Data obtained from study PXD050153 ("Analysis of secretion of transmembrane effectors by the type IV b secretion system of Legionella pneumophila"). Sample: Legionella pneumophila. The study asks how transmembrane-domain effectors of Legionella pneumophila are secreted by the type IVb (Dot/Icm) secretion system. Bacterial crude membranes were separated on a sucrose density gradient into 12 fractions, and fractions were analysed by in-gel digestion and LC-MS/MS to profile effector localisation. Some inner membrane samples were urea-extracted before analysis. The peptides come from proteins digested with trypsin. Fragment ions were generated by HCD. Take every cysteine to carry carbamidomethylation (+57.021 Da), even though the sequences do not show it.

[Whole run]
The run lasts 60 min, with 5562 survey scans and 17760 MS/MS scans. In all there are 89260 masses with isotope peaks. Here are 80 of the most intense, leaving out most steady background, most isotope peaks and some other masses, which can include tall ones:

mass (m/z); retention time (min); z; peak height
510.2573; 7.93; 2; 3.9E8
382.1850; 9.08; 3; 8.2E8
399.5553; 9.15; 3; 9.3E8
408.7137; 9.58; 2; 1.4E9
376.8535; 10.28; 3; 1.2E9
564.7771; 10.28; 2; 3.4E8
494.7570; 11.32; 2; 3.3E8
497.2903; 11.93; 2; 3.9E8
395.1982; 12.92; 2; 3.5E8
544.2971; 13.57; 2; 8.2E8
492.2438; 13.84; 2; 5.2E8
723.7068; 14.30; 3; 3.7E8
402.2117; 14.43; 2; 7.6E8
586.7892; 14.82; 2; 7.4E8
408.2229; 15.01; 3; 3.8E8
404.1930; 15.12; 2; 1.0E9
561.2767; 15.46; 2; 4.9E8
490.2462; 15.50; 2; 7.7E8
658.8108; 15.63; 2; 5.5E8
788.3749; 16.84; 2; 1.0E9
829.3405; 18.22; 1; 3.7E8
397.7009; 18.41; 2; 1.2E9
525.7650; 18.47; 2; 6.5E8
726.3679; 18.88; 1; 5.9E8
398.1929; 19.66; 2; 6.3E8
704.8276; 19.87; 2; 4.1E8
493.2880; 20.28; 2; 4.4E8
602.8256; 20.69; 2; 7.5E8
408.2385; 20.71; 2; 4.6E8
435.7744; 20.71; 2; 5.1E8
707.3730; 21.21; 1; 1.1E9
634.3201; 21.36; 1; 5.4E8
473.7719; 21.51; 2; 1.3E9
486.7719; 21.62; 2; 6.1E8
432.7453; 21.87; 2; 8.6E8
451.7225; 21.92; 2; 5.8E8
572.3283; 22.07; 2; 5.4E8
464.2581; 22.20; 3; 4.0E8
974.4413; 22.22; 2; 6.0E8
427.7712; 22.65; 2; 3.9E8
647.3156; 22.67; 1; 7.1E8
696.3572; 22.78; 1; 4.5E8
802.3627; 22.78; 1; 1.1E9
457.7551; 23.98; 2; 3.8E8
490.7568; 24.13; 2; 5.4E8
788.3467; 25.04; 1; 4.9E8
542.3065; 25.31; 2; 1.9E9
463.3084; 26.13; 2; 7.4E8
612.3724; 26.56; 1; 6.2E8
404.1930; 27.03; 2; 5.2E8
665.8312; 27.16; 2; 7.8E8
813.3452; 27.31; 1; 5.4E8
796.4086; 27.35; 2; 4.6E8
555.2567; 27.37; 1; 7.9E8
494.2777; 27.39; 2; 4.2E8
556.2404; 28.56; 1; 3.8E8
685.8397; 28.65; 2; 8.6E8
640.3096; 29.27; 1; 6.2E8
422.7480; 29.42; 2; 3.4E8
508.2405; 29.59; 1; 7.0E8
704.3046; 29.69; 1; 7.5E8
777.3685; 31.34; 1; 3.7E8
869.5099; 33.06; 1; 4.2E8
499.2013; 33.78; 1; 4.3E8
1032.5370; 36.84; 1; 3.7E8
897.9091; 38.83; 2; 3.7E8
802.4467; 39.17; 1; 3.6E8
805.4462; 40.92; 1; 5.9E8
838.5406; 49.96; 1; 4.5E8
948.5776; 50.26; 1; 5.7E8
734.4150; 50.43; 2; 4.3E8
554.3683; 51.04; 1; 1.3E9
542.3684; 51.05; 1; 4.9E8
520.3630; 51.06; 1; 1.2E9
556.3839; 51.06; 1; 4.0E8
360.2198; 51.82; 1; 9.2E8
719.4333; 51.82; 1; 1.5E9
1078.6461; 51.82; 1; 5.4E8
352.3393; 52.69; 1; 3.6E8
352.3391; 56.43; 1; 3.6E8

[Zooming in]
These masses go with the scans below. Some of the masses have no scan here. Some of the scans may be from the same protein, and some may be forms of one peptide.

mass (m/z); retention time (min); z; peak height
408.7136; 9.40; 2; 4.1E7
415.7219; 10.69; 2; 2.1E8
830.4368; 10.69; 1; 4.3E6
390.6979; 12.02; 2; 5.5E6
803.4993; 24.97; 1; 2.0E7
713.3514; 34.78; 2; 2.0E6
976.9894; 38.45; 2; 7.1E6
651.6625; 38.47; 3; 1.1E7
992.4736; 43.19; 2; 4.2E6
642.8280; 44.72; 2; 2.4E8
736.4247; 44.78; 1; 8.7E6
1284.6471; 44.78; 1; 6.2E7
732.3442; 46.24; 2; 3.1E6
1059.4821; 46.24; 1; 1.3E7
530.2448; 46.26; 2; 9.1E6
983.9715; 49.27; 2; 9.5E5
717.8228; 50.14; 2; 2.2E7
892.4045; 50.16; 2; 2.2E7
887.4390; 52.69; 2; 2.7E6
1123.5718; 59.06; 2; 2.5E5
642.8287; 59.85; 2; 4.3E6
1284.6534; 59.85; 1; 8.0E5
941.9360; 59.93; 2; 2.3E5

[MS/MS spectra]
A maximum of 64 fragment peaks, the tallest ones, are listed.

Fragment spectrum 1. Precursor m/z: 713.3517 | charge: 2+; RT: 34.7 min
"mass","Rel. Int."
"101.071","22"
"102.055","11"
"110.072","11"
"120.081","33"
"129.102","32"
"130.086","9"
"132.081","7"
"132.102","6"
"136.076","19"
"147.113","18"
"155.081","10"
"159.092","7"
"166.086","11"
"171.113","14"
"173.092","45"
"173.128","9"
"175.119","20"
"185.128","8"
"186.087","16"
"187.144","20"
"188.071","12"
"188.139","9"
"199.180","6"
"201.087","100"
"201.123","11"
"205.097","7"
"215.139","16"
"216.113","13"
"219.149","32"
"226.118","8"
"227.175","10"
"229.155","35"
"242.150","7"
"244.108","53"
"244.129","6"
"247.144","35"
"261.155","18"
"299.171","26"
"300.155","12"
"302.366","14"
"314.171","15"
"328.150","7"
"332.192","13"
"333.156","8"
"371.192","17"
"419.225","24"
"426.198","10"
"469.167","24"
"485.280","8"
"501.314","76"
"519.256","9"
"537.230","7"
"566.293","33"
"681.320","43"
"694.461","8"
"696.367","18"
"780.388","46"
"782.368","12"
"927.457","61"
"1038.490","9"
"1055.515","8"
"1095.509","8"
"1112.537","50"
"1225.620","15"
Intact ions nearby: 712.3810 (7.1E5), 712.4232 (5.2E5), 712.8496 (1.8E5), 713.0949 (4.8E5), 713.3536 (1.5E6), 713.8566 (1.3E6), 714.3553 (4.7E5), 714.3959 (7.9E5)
Candidate: AELGQFVDFSANK
Est. probability: 99%
Fragment matches: 101.07 -> immonium Q, 102.06 -> immonium E, 120.08 -> immonium F, 129.10 -> y1-H2O, 130.09 -> y1-NH3, 147.11 -> y1, 171.11 -> int(LG), 173.09 -> a2, 186.09 -> int(GQ), 201.09 -> b2, 219.15 -> int(FV-CO), 244.13 -> y2-NH3, 247.14 -> int(FV), 261.16 -> y2, 299.17 -> int(LGQ), 300.16 -> int(ELG), 314.17 -> b3, 332.19 -> y3, 333.16 -> int(GQF), 371.19 -> b4, 419.23 -> y4, 519.26 -> y9-H2O^2, 566.29 -> y5, 681.32 -> y6, 780.39 -> y7, 927.46 -> y8, 1038.49 -> y9-NH3, 1055.52 -> y9, 1095.51 -> y10-NH3, 1112.54 -> y10, 1225.62 -> y11

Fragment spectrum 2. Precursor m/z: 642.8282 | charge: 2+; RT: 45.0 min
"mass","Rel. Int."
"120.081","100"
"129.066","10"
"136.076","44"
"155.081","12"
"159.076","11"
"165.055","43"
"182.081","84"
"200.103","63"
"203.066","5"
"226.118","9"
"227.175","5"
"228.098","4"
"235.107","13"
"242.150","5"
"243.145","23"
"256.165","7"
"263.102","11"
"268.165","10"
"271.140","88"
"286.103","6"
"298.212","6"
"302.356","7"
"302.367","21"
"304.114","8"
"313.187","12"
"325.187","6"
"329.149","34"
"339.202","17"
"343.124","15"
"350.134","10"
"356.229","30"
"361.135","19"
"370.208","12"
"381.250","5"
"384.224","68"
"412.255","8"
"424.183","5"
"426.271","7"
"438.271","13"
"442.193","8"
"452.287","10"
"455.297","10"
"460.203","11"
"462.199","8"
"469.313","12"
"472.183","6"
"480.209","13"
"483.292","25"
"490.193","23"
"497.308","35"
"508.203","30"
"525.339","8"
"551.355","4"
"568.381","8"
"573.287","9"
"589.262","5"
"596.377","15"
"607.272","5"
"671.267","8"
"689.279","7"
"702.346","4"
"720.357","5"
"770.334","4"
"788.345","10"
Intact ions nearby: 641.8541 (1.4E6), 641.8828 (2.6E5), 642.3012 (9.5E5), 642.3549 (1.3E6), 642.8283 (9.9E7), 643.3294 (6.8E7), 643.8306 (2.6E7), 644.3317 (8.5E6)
Candidate: GAAAILVGTSDFY
Est. probability: 99%
Fragment matches: 120.08 -> immonium F, 129.07 -> b2, 136.08 -> immonium Y, 159.08 -> int(GT), 182.08 -> y1, 200.10 -> b3, 203.07 -> int(SD), 227.18 -> int(IL), 235.11 -> int(DF-CO), 243.15 -> a4, 256.17 -> int(AAI), 263.10 -> int(DF), 271.14 -> b4, 286.10 -> int(TSD-H2O), 298.21 -> int(AIL), 304.11 -> int(TSD), 329.15 -> y2, 350.13 -> int(SDF), 356.23 -> a5, 361.14 -> int(GTSD), 384.22 -> b5, 469.31 -> a6, 497.31 -> b6, 568.38 -> a7, 596.38 -> b7, 671.27 -> y6-H2O, 689.28 -> y6, 770.33 -> y7-H2O, 788.35 -> y7

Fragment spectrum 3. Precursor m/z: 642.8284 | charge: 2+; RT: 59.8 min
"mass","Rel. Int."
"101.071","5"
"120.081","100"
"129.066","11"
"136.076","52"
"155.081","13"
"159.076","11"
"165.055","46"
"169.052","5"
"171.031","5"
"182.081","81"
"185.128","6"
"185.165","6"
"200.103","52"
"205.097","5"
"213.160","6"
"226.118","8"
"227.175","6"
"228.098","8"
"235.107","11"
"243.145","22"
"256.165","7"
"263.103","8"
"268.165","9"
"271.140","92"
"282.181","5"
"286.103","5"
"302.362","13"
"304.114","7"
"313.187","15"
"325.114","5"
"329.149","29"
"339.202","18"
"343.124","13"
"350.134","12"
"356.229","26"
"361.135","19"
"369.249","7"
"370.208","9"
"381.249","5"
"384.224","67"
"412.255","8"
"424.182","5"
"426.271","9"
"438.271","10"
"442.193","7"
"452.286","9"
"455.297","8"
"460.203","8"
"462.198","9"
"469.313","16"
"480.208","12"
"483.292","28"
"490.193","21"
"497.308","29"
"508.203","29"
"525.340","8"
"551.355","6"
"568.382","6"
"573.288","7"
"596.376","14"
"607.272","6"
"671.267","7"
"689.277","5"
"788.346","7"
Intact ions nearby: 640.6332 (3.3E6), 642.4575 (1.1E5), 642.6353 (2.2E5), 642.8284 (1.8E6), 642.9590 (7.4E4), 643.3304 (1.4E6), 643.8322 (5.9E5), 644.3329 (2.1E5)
Same precursor as scan 2, but 15 min later. Shared peaks include that scan's b4, b5, b6, b7, y1, y2, y6 and y7.
Candidate: GAAAILVGTSDFY
Est. probability: 99%
Fragment matches: 101.07 -> a2, 120.08 -> immonium F, 129.07 -> b2, 136.08 -> immonium Y, 159.08 -> int(GT), 182.08 -> y1, 185.13 -> int(AI), 185.17 -> int(LV-CO), 200.10 -> b3, 213.16 -> int(LV), 227.18 -> int(IL), 235.11 -> int(DF-CO), 243.15 -> a4, 256.17 -> int(AAI), 263.10 -> int(DF), 271.14 -> b4, 286.10 -> int(TSD-H2O), 304.11 -> int(TSD), 329.15 -> y2, 350.13 -> int(SDF), 356.23 -> a5, 361.14 -> int(GTSD), 369.25 -> int(AAIL), 384.22 -> b5, 469.31 -> a6, 497.31 -> b6, 568.38 -> a7, 596.38 -> b7, 671.27 -> y6-H2O, 689.28 -> y6, 788.35 -> y7

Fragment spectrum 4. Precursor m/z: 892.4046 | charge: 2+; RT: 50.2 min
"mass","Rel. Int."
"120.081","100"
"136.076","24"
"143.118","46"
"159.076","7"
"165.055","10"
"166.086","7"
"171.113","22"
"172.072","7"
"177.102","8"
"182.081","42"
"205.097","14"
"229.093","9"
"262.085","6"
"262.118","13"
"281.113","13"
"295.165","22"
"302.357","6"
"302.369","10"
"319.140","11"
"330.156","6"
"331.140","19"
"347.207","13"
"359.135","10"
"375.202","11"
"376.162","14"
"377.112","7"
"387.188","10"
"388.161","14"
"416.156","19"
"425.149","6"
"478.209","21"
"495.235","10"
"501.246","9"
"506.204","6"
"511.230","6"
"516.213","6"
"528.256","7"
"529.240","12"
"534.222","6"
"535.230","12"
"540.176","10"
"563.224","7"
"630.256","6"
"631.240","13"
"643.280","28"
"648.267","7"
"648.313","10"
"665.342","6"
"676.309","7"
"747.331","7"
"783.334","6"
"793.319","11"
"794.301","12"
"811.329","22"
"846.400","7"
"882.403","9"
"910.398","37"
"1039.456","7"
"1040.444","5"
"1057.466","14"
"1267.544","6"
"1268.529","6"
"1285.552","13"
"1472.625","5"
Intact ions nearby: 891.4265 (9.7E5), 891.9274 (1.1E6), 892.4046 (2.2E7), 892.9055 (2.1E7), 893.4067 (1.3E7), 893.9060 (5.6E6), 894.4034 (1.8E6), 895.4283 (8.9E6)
Candidate: TGLDM[Oxidation]NYVFGNGFGIY
Est. probability: 99%
Fragment matches: 120.08 -> immonium F, 136.08 -> immonium Y, 143.12 -> int(GL-CO), 159.08 -> b2, 171.11 -> int(GL), 172.07 -> int(GN), 177.10 -> int(FG-CO), 182.08 -> y1, 205.10 -> int(FG), 229.09 -> int(GNG), 262.09 -> int(M[Oxidation]N), 262.12 -> int(GFG), 295.17 -> y2, 319.14 -> int(FGN), 375.20 -> int(GFGI), 376.16 -> int(FGNG), 377.11 -> int(DM[Oxidation]N), 387.19 -> b4, 425.15 -> int(M[Oxidation]NY), 516.21 -> b5-H2O, 534.22 -> b5, 540.18 -> int(DM[Oxidation]NY), 630.26 -> b6-H2O, 631.24 -> b6-NH3, 648.27 -> b6, 747.33 -> b7-CH4SO, 783.33 -> a7, 793.32 -> b7-H2O, 794.30 -> b7-NH3, 811.33 -> b7, 846.40 -> b8-CH4SO, 882.40 -> a8, 910.40 -> b8, 1039.46 -> b9-H2O, 1040.44 -> b9-NH3, 1057.47 -> b9, 1267.54 -> b12-H2O, 1268.53 -> b12-NH3, 1285.55 -> b12, 1472.63 -> b14-NH3

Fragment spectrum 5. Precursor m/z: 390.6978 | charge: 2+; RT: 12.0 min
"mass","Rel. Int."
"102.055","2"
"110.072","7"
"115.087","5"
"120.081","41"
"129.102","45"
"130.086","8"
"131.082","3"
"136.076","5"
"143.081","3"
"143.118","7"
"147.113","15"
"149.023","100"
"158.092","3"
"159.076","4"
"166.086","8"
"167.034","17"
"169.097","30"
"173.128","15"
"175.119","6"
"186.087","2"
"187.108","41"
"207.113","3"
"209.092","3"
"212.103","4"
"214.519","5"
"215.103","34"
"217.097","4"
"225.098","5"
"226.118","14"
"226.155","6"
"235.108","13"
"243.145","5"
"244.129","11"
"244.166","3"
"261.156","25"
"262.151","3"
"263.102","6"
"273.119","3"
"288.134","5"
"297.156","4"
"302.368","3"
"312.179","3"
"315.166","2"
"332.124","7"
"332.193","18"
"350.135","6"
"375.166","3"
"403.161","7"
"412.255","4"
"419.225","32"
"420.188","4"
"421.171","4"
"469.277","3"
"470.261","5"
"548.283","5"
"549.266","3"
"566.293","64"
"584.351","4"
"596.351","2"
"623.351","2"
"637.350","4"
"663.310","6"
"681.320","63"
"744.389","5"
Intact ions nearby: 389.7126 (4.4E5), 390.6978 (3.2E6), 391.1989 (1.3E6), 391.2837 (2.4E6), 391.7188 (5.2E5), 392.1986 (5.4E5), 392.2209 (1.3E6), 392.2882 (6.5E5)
Against scan 1, this peptide measures about 645.31 Da lighter. The peaks in common include scan 1's y1, y2, y3, y4, y5 and y6.
Candidate: VDFSANK
Est. probability: 99%
Fragment matches: 120.08 -> immonium F, 129.10 -> y1-H2O, 130.09 -> y1-NH3, 131.08 -> int(SA-CO), 147.11 -> y1, 158.09 -> int(AN-CO), 159.08 -> int(SA), 186.09 -> int(AN), 187.11 -> a2, 207.11 -> int(FS-CO), 215.10 -> b2, 217.10 -> int(FS-H2O), 235.11 -> int(FS), 243.15 -> y2-H2O, 244.13 -> y2-NH3, 261.16 -> y2, 263.10 -> int(DF), 273.12 -> int(SAN), 315.17 -> y3-NH3, 332.12 -> int(DFS-H2O), 332.19 -> y3, 350.14 -> int(DFS), 419.23 -> y4, 420.19 -> int(FSAN), 421.17 -> int(DFSA), 548.28 -> y5-H2O, 549.27 -> y5-NH3, 566.29 -> y5, 663.31 -> y6-H2O, 681.32 -> y6

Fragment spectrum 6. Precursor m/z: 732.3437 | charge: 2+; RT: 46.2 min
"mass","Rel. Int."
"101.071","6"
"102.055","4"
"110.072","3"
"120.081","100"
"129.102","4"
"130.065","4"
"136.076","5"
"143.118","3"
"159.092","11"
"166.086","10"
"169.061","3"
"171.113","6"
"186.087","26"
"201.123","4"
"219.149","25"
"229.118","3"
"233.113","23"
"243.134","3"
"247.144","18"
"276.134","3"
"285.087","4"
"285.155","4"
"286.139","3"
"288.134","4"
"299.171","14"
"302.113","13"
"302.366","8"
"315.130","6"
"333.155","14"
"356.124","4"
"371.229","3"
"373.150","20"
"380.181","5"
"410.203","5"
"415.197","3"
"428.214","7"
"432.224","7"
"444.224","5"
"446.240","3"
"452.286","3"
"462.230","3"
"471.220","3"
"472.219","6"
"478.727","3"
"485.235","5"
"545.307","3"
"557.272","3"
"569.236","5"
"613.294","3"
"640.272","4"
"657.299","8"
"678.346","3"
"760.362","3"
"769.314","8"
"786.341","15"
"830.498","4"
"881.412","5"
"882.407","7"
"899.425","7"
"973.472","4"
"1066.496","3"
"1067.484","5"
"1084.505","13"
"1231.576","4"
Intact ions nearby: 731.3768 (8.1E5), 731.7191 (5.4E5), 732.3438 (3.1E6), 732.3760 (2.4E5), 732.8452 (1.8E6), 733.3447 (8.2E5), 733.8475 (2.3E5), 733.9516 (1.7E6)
Candidate: WDAVNAELGQFVD
Est. probability: 99%
Fragment matches: 101.07 -> immonium Q, 102.06 -> immonium E, 120.08 -> immonium F, 143.12 -> int(AV-CO), 159.09 -> immonium W, 171.11 -> int(AV), 186.09 -> int(NA), 219.15 -> int(FV-CO), 233.11 -> y2, 243.13 -> int(EL), 247.14 -> int(FV), 276.13 -> int(QF), 285.16 -> int(AVN), 286.14 -> int(DAV), 299.17 -> int(LGQ), 302.11 -> b2, 315.13 -> int(NAE), 333.16 -> int(GQF), 373.15 -> b3, 380.18 -> y3, 428.21 -> int(NAEL), 432.22 -> int(GQFV), 444.22 -> a4, 446.24 -> int(LGQF), 472.22 -> b4, 569.24 -> b5-NH3, 640.27 -> b6-NH3, 657.30 -> b6, 678.35 -> y6, 769.31 -> b7-NH3, 786.34 -> b7, 881.41 -> b8-H2O, 882.41 -> b8-NH3, 899.43 -> b8, 1066.50 -> b10-H2O, 1067.48 -> b10-NH3, 1084.51 -> b10, 1231.58 -> b11

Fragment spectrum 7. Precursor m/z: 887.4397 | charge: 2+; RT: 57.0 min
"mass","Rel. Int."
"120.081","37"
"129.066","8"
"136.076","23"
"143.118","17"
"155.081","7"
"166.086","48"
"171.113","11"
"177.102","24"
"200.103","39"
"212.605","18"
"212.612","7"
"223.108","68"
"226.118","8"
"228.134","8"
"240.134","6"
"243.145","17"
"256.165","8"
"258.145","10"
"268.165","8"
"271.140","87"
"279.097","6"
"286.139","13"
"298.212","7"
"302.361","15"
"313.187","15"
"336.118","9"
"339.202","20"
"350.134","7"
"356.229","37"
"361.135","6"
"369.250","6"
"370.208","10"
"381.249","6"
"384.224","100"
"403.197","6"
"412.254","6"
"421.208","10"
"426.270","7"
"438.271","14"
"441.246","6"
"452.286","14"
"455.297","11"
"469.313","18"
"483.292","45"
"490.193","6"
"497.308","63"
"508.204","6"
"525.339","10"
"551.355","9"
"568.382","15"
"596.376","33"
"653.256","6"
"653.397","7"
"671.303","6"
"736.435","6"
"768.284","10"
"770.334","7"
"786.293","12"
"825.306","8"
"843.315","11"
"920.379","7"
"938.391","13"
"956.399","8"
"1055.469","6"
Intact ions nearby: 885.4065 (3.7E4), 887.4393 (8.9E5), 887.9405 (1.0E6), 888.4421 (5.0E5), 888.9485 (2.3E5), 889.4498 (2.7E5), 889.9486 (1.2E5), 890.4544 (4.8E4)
Compared with scan 3, the neutral mass is about 489.22 Da heavier. Shared peaks include that scan's b2, b3, b4, b5, b6 and b7. Moved by the same mass: that scan's y1 to 671.30 (y6 here).
Candidate: GAAAILVGTSDFYDGIGF
Est. probability: 99%
Fragment matches: 120.08 -> immonium F, 129.07 -> b2, 136.08 -> immonium Y, 143.12 -> int(GI-CO), 166.09 -> y1, 171.11 -> int(GI), 200.10 -> b3, 223.11 -> y2, 228.13 -> int(GIG), 240.13 -> int(VGT-H2O), 243.15 -> a4, 256.17 -> int(AAI), 258.15 -> int(VGT), 271.14 -> b4, 279.10 -> int(YD), 286.14 -> int(DGI), 298.21 -> int(AIL), 336.12 -> int(YDG), 350.13 -> int(SDF), 356.23 -> a5, 361.14 -> int(GTSD), 369.25 -> int(AAIL), 384.22 -> b5, 469.31 -> a6, 497.31 -> b6, 568.38 -> a7, 596.38 -> b7, 653.40 -> b8, 671.30 -> y6, 736.44 -> b9-H2O

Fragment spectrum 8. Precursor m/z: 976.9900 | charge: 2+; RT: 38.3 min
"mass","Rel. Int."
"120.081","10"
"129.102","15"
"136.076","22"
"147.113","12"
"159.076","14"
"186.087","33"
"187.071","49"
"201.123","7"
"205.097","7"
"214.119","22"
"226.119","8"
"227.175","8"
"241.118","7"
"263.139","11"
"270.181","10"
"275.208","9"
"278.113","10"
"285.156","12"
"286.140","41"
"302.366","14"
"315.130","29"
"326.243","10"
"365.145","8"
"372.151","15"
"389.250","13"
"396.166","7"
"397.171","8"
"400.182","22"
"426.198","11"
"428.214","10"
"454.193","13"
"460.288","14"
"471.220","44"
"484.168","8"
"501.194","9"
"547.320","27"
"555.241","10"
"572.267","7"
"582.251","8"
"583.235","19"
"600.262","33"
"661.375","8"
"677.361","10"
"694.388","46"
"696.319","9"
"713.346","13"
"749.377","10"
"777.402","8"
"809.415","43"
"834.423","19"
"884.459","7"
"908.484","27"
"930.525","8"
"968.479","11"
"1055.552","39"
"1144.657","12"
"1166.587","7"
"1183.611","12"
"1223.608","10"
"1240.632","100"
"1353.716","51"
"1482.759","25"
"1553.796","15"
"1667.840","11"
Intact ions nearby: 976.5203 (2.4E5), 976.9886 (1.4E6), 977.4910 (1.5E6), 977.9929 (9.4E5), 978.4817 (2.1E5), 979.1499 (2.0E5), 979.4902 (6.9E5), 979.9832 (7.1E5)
Candidate: DAVNAELGQFVDFSANKK
Est. probability: 99%
Fragment matches: 120.08 -> immonium F, 129.10 -> y1-H2O, 147.11 -> y1, 159.08 -> a2, 186.09 -> int(NA), 187.07 -> b2, 214.12 -> int(VN), 275.21 -> y2, 285.16 -> int(AVN), 286.14 -> b3, 315.13 -> int(NAE), 389.25 -> y3, 400.18 -> b4, 428.21 -> int(NAEL), 454.19 -> b5-NH3, 460.29 -> y4, 471.22 -> b5, 547.32 -> y5, 572.27 -> a6, 582.25 -> b6-H2O, 583.24 -> b6-NH3, 600.26 -> b6, 677.36 -> y12^2, 694.39 -> y6, 696.32 -> b7-NH3, 713.35 -> b7, 777.40 -> y14^2, 809.42 -> y7, 834.42 -> y15^2, 908.48 -> y8, 968.48 -> prec-NH3^2, 1055.55 -> y9, 1166.59 -> y10-NH3, 1183.61 -> y10, 1223.61 -> y11-NH3, 1240.63 -> y11, 1353.72 -> y12, 1482.76 -> y13, 1553.80 -> y14, 1667.84 -> y15

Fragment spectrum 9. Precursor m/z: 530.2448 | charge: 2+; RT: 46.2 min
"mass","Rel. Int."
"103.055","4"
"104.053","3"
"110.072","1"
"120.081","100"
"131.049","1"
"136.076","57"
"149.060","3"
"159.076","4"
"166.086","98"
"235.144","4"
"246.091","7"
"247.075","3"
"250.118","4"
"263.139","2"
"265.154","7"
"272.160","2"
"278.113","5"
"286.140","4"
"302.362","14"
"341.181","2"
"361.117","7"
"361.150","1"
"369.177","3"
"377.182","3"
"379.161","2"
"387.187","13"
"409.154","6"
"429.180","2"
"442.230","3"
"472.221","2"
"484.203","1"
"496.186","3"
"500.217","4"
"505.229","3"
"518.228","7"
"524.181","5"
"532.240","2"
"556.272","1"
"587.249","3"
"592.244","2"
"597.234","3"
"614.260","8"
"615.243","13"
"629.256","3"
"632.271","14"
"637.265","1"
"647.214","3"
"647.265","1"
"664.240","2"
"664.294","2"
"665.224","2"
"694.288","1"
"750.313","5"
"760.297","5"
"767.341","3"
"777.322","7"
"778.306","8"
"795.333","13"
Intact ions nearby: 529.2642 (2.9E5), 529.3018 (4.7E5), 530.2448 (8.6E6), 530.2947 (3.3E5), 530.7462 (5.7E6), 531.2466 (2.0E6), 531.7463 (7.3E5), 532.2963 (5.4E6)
Candidate: TGLDMNYVF
Est. probability: 99%
Fragment matches: 104.05 -> immonium M, 120.08 -> immonium F, 136.08 -> immonium Y, 159.08 -> b2, 166.09 -> y1, 235.14 -> int(YV-CO), 246.09 -> int(MN), 247.08 -> int(DM), 250.12 -> int(NY-CO), 263.14 -> int(YV), 265.15 -> y2, 272.16 -> b3, 278.11 -> int(NY), 286.14 -> int(GLD), 361.12 -> int(DMN), 369.18 -> b4-H2O, 377.18 -> int(NYV), 387.19 -> b4, 409.15 -> int(MNY), 500.22 -> b5-H2O, 518.23 -> b5, 524.18 -> int(DMNY), 614.26 -> b6-H2O, 615.24 -> b6-NH3, 632.27 -> b6, 767.34 -> a7, 777.32 -> b7-H2O, 778.31 -> b7-NH3, 795.33 -> b7

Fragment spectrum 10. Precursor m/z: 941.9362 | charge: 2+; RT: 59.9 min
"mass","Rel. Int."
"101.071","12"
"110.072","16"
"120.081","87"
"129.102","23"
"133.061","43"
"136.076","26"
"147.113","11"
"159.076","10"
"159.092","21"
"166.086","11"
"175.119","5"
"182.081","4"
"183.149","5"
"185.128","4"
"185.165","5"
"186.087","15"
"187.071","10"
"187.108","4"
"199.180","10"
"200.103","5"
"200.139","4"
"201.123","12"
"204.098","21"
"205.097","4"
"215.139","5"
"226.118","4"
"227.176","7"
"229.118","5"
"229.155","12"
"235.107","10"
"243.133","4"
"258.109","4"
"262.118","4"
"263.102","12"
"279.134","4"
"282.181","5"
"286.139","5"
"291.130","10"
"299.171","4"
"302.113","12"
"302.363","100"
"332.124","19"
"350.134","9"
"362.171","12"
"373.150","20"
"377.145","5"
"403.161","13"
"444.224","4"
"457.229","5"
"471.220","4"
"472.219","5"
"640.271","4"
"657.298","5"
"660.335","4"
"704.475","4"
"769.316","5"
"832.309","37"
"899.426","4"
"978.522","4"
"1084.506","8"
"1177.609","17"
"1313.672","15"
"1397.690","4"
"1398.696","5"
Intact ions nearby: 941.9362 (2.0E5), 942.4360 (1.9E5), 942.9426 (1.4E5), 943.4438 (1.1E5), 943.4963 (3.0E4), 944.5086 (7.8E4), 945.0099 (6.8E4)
Relative to scan 6, this peptide measures about 419.18 Da heavier. Recurring here: scan 6's b2, b3, b4, b6, b8 and b10.
Candidate: WDAVNAELGQFVDFSAN
Est. probability: 99%
Fragment matches: 101.07 -> immonium Q, 120.08 -> immonium F, 133.06 -> y1, 159.09 -> immonium W, 186.09 -> y2-H2O, 187.07 -> y2-NH3, 204.10 -> y2, 286.14 -> int(DAV), 291.13 -> y3, 299.17 -> int(LGQ), 302.11 -> b2, 332.12 -> int(DFS-H2O), 350.13 -> int(DFS), 362.17 -> int(FVD), 373.15 -> b3, 444.22 -> a4, 472.22 -> b4, 640.27 -> b6-NH3, 657.30 -> b6, 769.32 -> b7-NH3, 899.43 -> b8, 1084.51 -> b10

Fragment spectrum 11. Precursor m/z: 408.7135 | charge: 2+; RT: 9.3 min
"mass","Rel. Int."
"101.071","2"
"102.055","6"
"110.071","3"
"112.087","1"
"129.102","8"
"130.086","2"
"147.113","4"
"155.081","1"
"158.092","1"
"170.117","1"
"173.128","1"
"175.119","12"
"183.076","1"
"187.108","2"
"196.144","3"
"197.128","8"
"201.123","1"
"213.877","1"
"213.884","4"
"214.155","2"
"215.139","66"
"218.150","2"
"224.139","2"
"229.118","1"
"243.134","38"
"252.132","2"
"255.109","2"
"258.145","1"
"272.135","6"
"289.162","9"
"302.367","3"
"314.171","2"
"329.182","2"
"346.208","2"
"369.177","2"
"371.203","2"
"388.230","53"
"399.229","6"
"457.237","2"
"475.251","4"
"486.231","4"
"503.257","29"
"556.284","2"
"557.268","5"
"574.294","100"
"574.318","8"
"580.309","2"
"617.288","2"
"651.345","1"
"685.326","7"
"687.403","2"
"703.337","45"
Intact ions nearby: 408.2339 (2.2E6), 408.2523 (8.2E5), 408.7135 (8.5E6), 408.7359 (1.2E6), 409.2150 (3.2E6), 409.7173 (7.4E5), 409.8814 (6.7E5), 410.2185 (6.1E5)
Candidate: IEADVNR
Est. probability: 99%
Fragment matches: 102.06 -> immonium E, 112.09 -> immonium R-NH3, 158.09 -> y1-NH3, 175.12 -> y1, 215.14 -> a2, 243.13 -> b2, 252.13 -> y4^2, 272.14 -> y2-NH3, 289.16 -> y2, 314.17 -> b3, 371.20 -> y3-NH3, 388.23 -> y3, 486.23 -> y4-NH3, 503.26 -> y4, 556.28 -> y5-H2O, 557.27 -> y5-NH3, 574.29 -> y5, 685.33 -> y6-H2O, 703.34 -> y6

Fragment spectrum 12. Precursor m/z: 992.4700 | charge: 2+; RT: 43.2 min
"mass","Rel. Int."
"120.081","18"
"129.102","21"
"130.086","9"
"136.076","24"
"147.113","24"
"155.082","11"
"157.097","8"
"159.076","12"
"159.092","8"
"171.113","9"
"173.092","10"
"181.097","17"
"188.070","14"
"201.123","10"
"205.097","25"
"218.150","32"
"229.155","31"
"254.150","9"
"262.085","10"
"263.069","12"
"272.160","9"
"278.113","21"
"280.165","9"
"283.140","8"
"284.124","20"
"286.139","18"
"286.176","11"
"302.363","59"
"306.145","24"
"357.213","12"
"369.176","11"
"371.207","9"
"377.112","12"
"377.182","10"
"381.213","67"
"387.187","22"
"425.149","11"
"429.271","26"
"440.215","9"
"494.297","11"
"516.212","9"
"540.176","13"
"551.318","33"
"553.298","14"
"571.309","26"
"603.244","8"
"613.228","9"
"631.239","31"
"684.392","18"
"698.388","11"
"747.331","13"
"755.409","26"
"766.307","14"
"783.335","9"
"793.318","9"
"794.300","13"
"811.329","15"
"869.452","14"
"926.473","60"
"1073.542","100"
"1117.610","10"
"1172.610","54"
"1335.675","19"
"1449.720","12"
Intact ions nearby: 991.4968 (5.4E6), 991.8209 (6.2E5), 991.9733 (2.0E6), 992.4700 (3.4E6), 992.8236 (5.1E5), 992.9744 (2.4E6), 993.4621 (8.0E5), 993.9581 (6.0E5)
Candidate: TGLDM[Oxidation]NYVFGNGFGIYAK selected as M+1
Est. probability: 99%
Fragment matches: 120.08 -> immonium F, 129.10 -> y1-H2O, 130.09 -> y1-NH3, 136.08 -> immonium Y, 147.11 -> y1, 159.08 -> b2, 171.11 -> int(GL), 201.12 -> y2-NH3, 205.10 -> int(FG), 218.15 -> y2, 254.15 -> b3-H2O, 262.09 -> int(M[Oxidation]N), 263.07 -> int(DM[Oxidation]), 272.16 -> b3, 278.11 -> int(NY), 286.14 -> int(GLD), 369.18 -> b4-H2O, 377.11 -> int(DM[Oxidation]N), 377.18 -> int(NYV), 381.21 -> y3, 387.19 -> b4, 425.15 -> int(M[Oxidation]NY), 494.30 -> y4, 516.21 -> b5-H2O, 540.18 -> int(DM[Oxidation]NY), 551.32 -> y5, 631.24 -> b6-NH3, 698.39 -> y6, 747.33 -> b7-CH4SO, 755.41 -> y7, 783.34 -> a7, 793.32 -> b7-H2O, 794.30 -> b7-NH3, 811.33 -> b7, 869.45 -> y8, 926.47 -> y9, 1073.54 -> y10, 1172.61 -> y11, 1335.68 -> y12, 1449.72 -> y13

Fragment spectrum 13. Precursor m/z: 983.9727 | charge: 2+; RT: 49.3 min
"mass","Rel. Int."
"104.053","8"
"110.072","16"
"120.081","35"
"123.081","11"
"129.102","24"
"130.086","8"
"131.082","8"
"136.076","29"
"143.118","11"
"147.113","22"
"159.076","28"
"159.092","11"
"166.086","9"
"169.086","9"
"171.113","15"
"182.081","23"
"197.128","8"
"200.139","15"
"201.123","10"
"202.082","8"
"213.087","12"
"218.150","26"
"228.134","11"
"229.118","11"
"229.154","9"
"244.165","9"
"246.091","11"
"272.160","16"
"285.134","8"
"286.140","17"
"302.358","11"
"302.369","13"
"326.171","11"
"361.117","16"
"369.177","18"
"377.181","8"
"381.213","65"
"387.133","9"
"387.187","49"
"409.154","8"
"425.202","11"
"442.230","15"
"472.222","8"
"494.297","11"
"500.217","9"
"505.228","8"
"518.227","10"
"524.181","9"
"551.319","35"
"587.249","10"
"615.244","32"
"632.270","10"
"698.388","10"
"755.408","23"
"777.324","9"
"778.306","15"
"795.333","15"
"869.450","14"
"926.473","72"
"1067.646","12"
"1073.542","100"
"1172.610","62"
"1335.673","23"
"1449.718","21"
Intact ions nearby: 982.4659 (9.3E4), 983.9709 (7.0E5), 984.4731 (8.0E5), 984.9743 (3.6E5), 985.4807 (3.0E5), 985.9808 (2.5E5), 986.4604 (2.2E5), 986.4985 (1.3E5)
Against scan 9, this peptide measures about 907.46 Da heavier. The peaks in common include that scan's b2, b3, b4, b5, b6 and b7. Shifted by that mass: scan 9's y1 to 1073.54 (y10 here), y2 to 1172.61 (y11 here).
Candidate: TGLDMNYVFGNGFGIYAK
Est. probability: 99%
Fragment matches: 104.05 -> immonium M, 120.08 -> immonium F, 129.10 -> y1-H2O, 130.09 -> y1-NH3, 131.08 -> a2, 136.08 -> immonium Y, 143.12 -> int(GL-CO), 147.11 -> y1, 159.08 -> b2, 171.11 -> int(GL), 200.14 -> y2-H2O, 201.12 -> y2-NH3, 218.15 -> y2, 229.12 -> int(LD), 244.17 -> a3, 246.09 -> int(MN), 272.16 -> b3, 286.14 -> int(GLD), 361.12 -> int(DMN), 369.18 -> b4-H2O, 377.18 -> int(NYV), 381.21 -> y3, 387.19 -> b4, 409.15 -> int(MNY), 494.30 -> y4, 500.22 -> b5-H2O, 518.23 -> b5, 524.18 -> int(DMNY), 551.32 -> y5, 615.24 -> b6-NH3, 632.27 -> b6, 698.39 -> y6, 755.41 -> y7, 777.32 -> b7-H2O, 778.31 -> b7-NH3, 795.33 -> b7, 869.45 -> y8, 926.47 -> y9, 1073.54 -> y10, 1172.61 -> y11, 1335.67 -> y12, 1449.72 -> y13

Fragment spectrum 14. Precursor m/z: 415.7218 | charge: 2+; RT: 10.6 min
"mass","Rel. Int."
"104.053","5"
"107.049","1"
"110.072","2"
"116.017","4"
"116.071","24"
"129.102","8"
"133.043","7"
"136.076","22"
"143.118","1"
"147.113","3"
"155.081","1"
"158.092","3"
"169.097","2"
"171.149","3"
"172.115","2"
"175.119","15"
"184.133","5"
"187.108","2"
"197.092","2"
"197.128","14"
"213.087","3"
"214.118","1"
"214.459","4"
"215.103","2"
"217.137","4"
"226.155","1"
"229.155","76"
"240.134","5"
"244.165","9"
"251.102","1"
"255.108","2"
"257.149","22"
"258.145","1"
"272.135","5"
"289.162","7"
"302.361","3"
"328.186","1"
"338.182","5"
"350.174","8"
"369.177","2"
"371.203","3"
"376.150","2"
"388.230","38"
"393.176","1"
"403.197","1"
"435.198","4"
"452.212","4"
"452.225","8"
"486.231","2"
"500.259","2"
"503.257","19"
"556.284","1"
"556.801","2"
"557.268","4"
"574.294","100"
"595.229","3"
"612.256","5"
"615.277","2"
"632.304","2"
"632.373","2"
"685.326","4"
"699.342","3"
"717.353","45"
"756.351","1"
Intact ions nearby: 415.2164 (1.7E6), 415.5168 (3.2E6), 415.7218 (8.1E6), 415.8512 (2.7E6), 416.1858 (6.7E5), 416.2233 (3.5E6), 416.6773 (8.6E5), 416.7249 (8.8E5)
Against scan 11, the neutral mass is about 14.02 Da heavier. The peaks in common include scan 11's y1, y2, y3, y4 and y5. Shifted by that mass: that scan's b2 to 257.15, b3 to 328.19, y6 to 717.35.
Candidate: IE[Methyl]ADVNR
Est. probability: 90%
Fragment matches: 158.09 -> y1-NH3, 175.12 -> y1, 187.11 -> int(E[Methyl]A-CO), 197.09 -> int(E[Methyl]A-H2O), 214.12 -> int(VN), 215.10 -> int(E[Methyl]A), 229.16 -> a2, 257.15 -> b2, 272.14 -> y2-NH3, 289.16 -> y2, 328.19 -> b3, 350.17 -> y6-H2O^2, 371.20 -> y3-NH3, 388.23 -> y3, 486.23 -> y4-NH3, 503.26 -> y4, 556.28 -> y5-H2O, 557.27 -> y5-NH3, 574.29 -> y5, 699.34 -> y6-H2O, 717.35 -> y6

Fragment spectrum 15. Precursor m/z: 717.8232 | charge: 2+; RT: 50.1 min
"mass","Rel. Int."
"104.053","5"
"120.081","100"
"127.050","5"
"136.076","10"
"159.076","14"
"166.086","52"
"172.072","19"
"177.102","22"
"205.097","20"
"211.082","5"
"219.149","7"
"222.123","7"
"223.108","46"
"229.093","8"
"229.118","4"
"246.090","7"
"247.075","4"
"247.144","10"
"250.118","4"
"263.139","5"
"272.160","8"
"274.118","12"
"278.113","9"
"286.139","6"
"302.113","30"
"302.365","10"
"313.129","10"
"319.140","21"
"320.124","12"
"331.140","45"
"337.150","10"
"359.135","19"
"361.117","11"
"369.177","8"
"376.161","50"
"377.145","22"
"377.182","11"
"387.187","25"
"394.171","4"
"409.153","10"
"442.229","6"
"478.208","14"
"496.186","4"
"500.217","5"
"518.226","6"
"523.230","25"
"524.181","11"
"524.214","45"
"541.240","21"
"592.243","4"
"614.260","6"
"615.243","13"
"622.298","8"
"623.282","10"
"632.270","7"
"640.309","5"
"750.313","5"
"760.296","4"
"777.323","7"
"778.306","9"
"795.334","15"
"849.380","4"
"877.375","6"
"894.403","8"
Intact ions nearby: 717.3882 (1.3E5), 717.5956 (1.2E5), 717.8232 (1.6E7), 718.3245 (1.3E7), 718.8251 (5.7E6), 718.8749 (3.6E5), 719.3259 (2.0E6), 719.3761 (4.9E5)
Relative to scan 9, the neutral mass is about 375.16 Da heavier. Shared peaks include scan 9's b2, b3, b4, b5, b6, b7 and y1. Moved by the same mass: that scan's y2 to 640.31 (y6 here).
Candidate: TGLDMNYVFGNGF
Est. probability: 99%
Fragment matches: 104.05 -> immonium M, 120.08 -> immonium F, 136.08 -> immonium Y, 159.08 -> b2, 166.09 -> y1, 172.07 -> int(GN), 205.10 -> y2-H2O, 219.15 -> int(VF-CO), 223.11 -> y2, 229.09 -> int(GNG), 229.12 -> int(LD), 246.09 -> int(MN), 247.08 -> int(DM), 247.14 -> int(VF), 250.12 -> int(NY-CO), 263.14 -> int(YV), 272.16 -> b3, 278.11 -> int(NY), 286.14 -> int(GLD), 319.14 -> y3-H2O, 320.12 -> y3-NH3, 337.15 -> y3, 361.12 -> int(DMN), 369.18 -> b4-H2O, 376.16 -> y4-H2O, 377.15 -> y4-NH3, 377.18 -> int(NYV), 387.19 -> b4, 394.17 -> y4, 409.15 -> int(MNY), 500.22 -> b5-H2O, 518.23 -> b5, 524.18 -> int(DMNY), 524.21 -> y5-NH3, 541.24 -> y5, 614.26 -> b6-H2O, 615.24 -> b6-NH3, 623.28 -> y6-NH3, 632.27 -> b6, 640.31 -> y6, 777.32 -> b7-H2O, 778.31 -> b7-NH3, 795.33 -> b7, 877.38 -> b8-NH3, 894.40 -> b8

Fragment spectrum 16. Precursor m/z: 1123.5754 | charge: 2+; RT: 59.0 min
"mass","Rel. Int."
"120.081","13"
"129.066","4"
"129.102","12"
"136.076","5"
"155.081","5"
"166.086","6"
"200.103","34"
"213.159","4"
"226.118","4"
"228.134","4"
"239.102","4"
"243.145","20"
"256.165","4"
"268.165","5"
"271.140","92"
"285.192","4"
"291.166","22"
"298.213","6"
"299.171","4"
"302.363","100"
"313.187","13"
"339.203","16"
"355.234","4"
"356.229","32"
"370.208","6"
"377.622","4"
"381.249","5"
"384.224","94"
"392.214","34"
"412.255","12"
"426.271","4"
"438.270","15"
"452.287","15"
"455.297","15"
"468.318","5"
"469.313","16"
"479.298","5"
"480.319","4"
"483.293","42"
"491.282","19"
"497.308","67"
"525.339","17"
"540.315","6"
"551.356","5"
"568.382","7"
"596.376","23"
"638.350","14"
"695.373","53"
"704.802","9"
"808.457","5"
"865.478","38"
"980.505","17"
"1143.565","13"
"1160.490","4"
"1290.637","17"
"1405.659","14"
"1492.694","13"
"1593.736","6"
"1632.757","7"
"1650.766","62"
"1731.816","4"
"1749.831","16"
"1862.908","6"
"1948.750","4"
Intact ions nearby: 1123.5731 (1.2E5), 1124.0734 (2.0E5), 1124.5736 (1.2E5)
Against scan 7, the neutral mass is about 472.27 Da heavier. The peaks in common include scan 7's b2, b3, b4, b5, b6 and b7. Moved by the same mass: scan 7's y1 to 638.35 (y6 here), y2 to 695.37 (y7 here), y6 to 1143.57 (y11 here).
Candidate: GAAAILVGTSDFYDGIGFVTGSK
Est. probability: 99%
Fragment matches: 120.08 -> immonium F, 129.07 -> b2, 129.10 -> y1-H2O, 136.08 -> immonium Y, 200.10 -> b3, 213.16 -> int(LV), 228.13 -> int(GIG), 243.15 -> a4, 256.17 -> int(AAI), 271.14 -> b4, 291.17 -> y3, 298.21 -> int(AIL), 356.23 -> a5, 384.22 -> b5, 392.21 -> y4, 469.31 -> a6, 479.30 -> b6-H2O, 491.28 -> y5, 497.31 -> b6, 568.38 -> a7, 596.38 -> b7, 638.35 -> y6, 695.37 -> y7, 808.46 -> y8, 865.48 -> y9, 980.51 -> y10, 1143.57 -> y11, 1290.64 -> y12, 1405.66 -> y13, 1492.69 -> y14, 1593.74 -> y15, 1632.76 -> y16-H2O, 1650.77 -> y16, 1731.82 -> y17-H2O, 1749.83 -> y17, 1862.91 -> y18

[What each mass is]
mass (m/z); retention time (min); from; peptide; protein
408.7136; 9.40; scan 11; IEADVNR; Major outer membrane protein (Q5ZRC1)
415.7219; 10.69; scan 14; IE[Methyl]ADVNR; Major outer membrane protein (Q5ZRC1)
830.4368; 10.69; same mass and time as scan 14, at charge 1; IE[Methyl]ADVNR; Major outer membrane protein (Q5ZRC1)
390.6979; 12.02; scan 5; VDFSANK; Major outer membrane protein (Q5ZRC1)
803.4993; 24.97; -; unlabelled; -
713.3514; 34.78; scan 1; AELGQFVDFSANK; Major outer membrane protein (Q5ZRC1)
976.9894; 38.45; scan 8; DAVNAELGQFVDFSANKK; Major outer membrane protein (Q5ZRC1)
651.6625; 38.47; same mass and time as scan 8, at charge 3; DAVNAELGQFVDFSANKK; Major outer membrane protein (Q5ZRC1)
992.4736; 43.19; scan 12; TGLDM[Oxidation]NYVFGNGFGIYAK selected as M+1; Major outer membrane protein (Q5ZRC1)
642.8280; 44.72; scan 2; GAAAILVGTSDFY; Major outer membrane protein (Q5ZRC1)
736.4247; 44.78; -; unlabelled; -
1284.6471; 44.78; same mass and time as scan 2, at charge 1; GAAAILVGTSDFY; Major outer membrane protein (Q5ZRC1)
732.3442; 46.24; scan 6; WDAVNAELGQFVD; Major outer membrane protein (Q5ZRC1)
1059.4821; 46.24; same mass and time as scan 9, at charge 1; TGLDMNYVF; Major outer membrane protein (Q5ZRC1)
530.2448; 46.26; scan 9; TGLDMNYVF; Major outer membrane protein (Q5ZRC1)
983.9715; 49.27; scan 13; TGLDMNYVFGNGFGIYAK; Major outer membrane protein (Q5ZRC1)
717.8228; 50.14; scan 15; TGLDMNYVFGNGF; Major outer membrane protein (Q5ZRC1)
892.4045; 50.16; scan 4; TGLDM[Oxidation]NYVFGNGFGIY; Major outer membrane protein (Q5ZRC1)
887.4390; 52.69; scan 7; GAAAILVGTSDFYDGIGF; Major outer membrane protein (Q5ZRC1)
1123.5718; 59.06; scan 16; GAAAILVGTSDFYDGIGFVTGSK; Major outer membrane protein (Q5ZRC1)
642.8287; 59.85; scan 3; GAAAILVGTSDFY; Major outer membrane protein (Q5ZRC1)
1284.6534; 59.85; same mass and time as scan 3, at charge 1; GAAAILVGTSDFY; Major outer membrane protein (Q5ZRC1)
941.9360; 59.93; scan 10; WDAVNAELGQFVDFSAN; Major outer membrane protein (Q5ZRC1)

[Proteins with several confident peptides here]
- Scans 1, 2, 3, 4, 5, 6, 7, 8, 9, 10, 11, 12, 13, 14, 15 and 16: 13 peptides of Major outer membrane protein (lpg2961, Q5ZRC1). These scans cover residues 125-143, 155-161 and 182-222 of its 288 residues.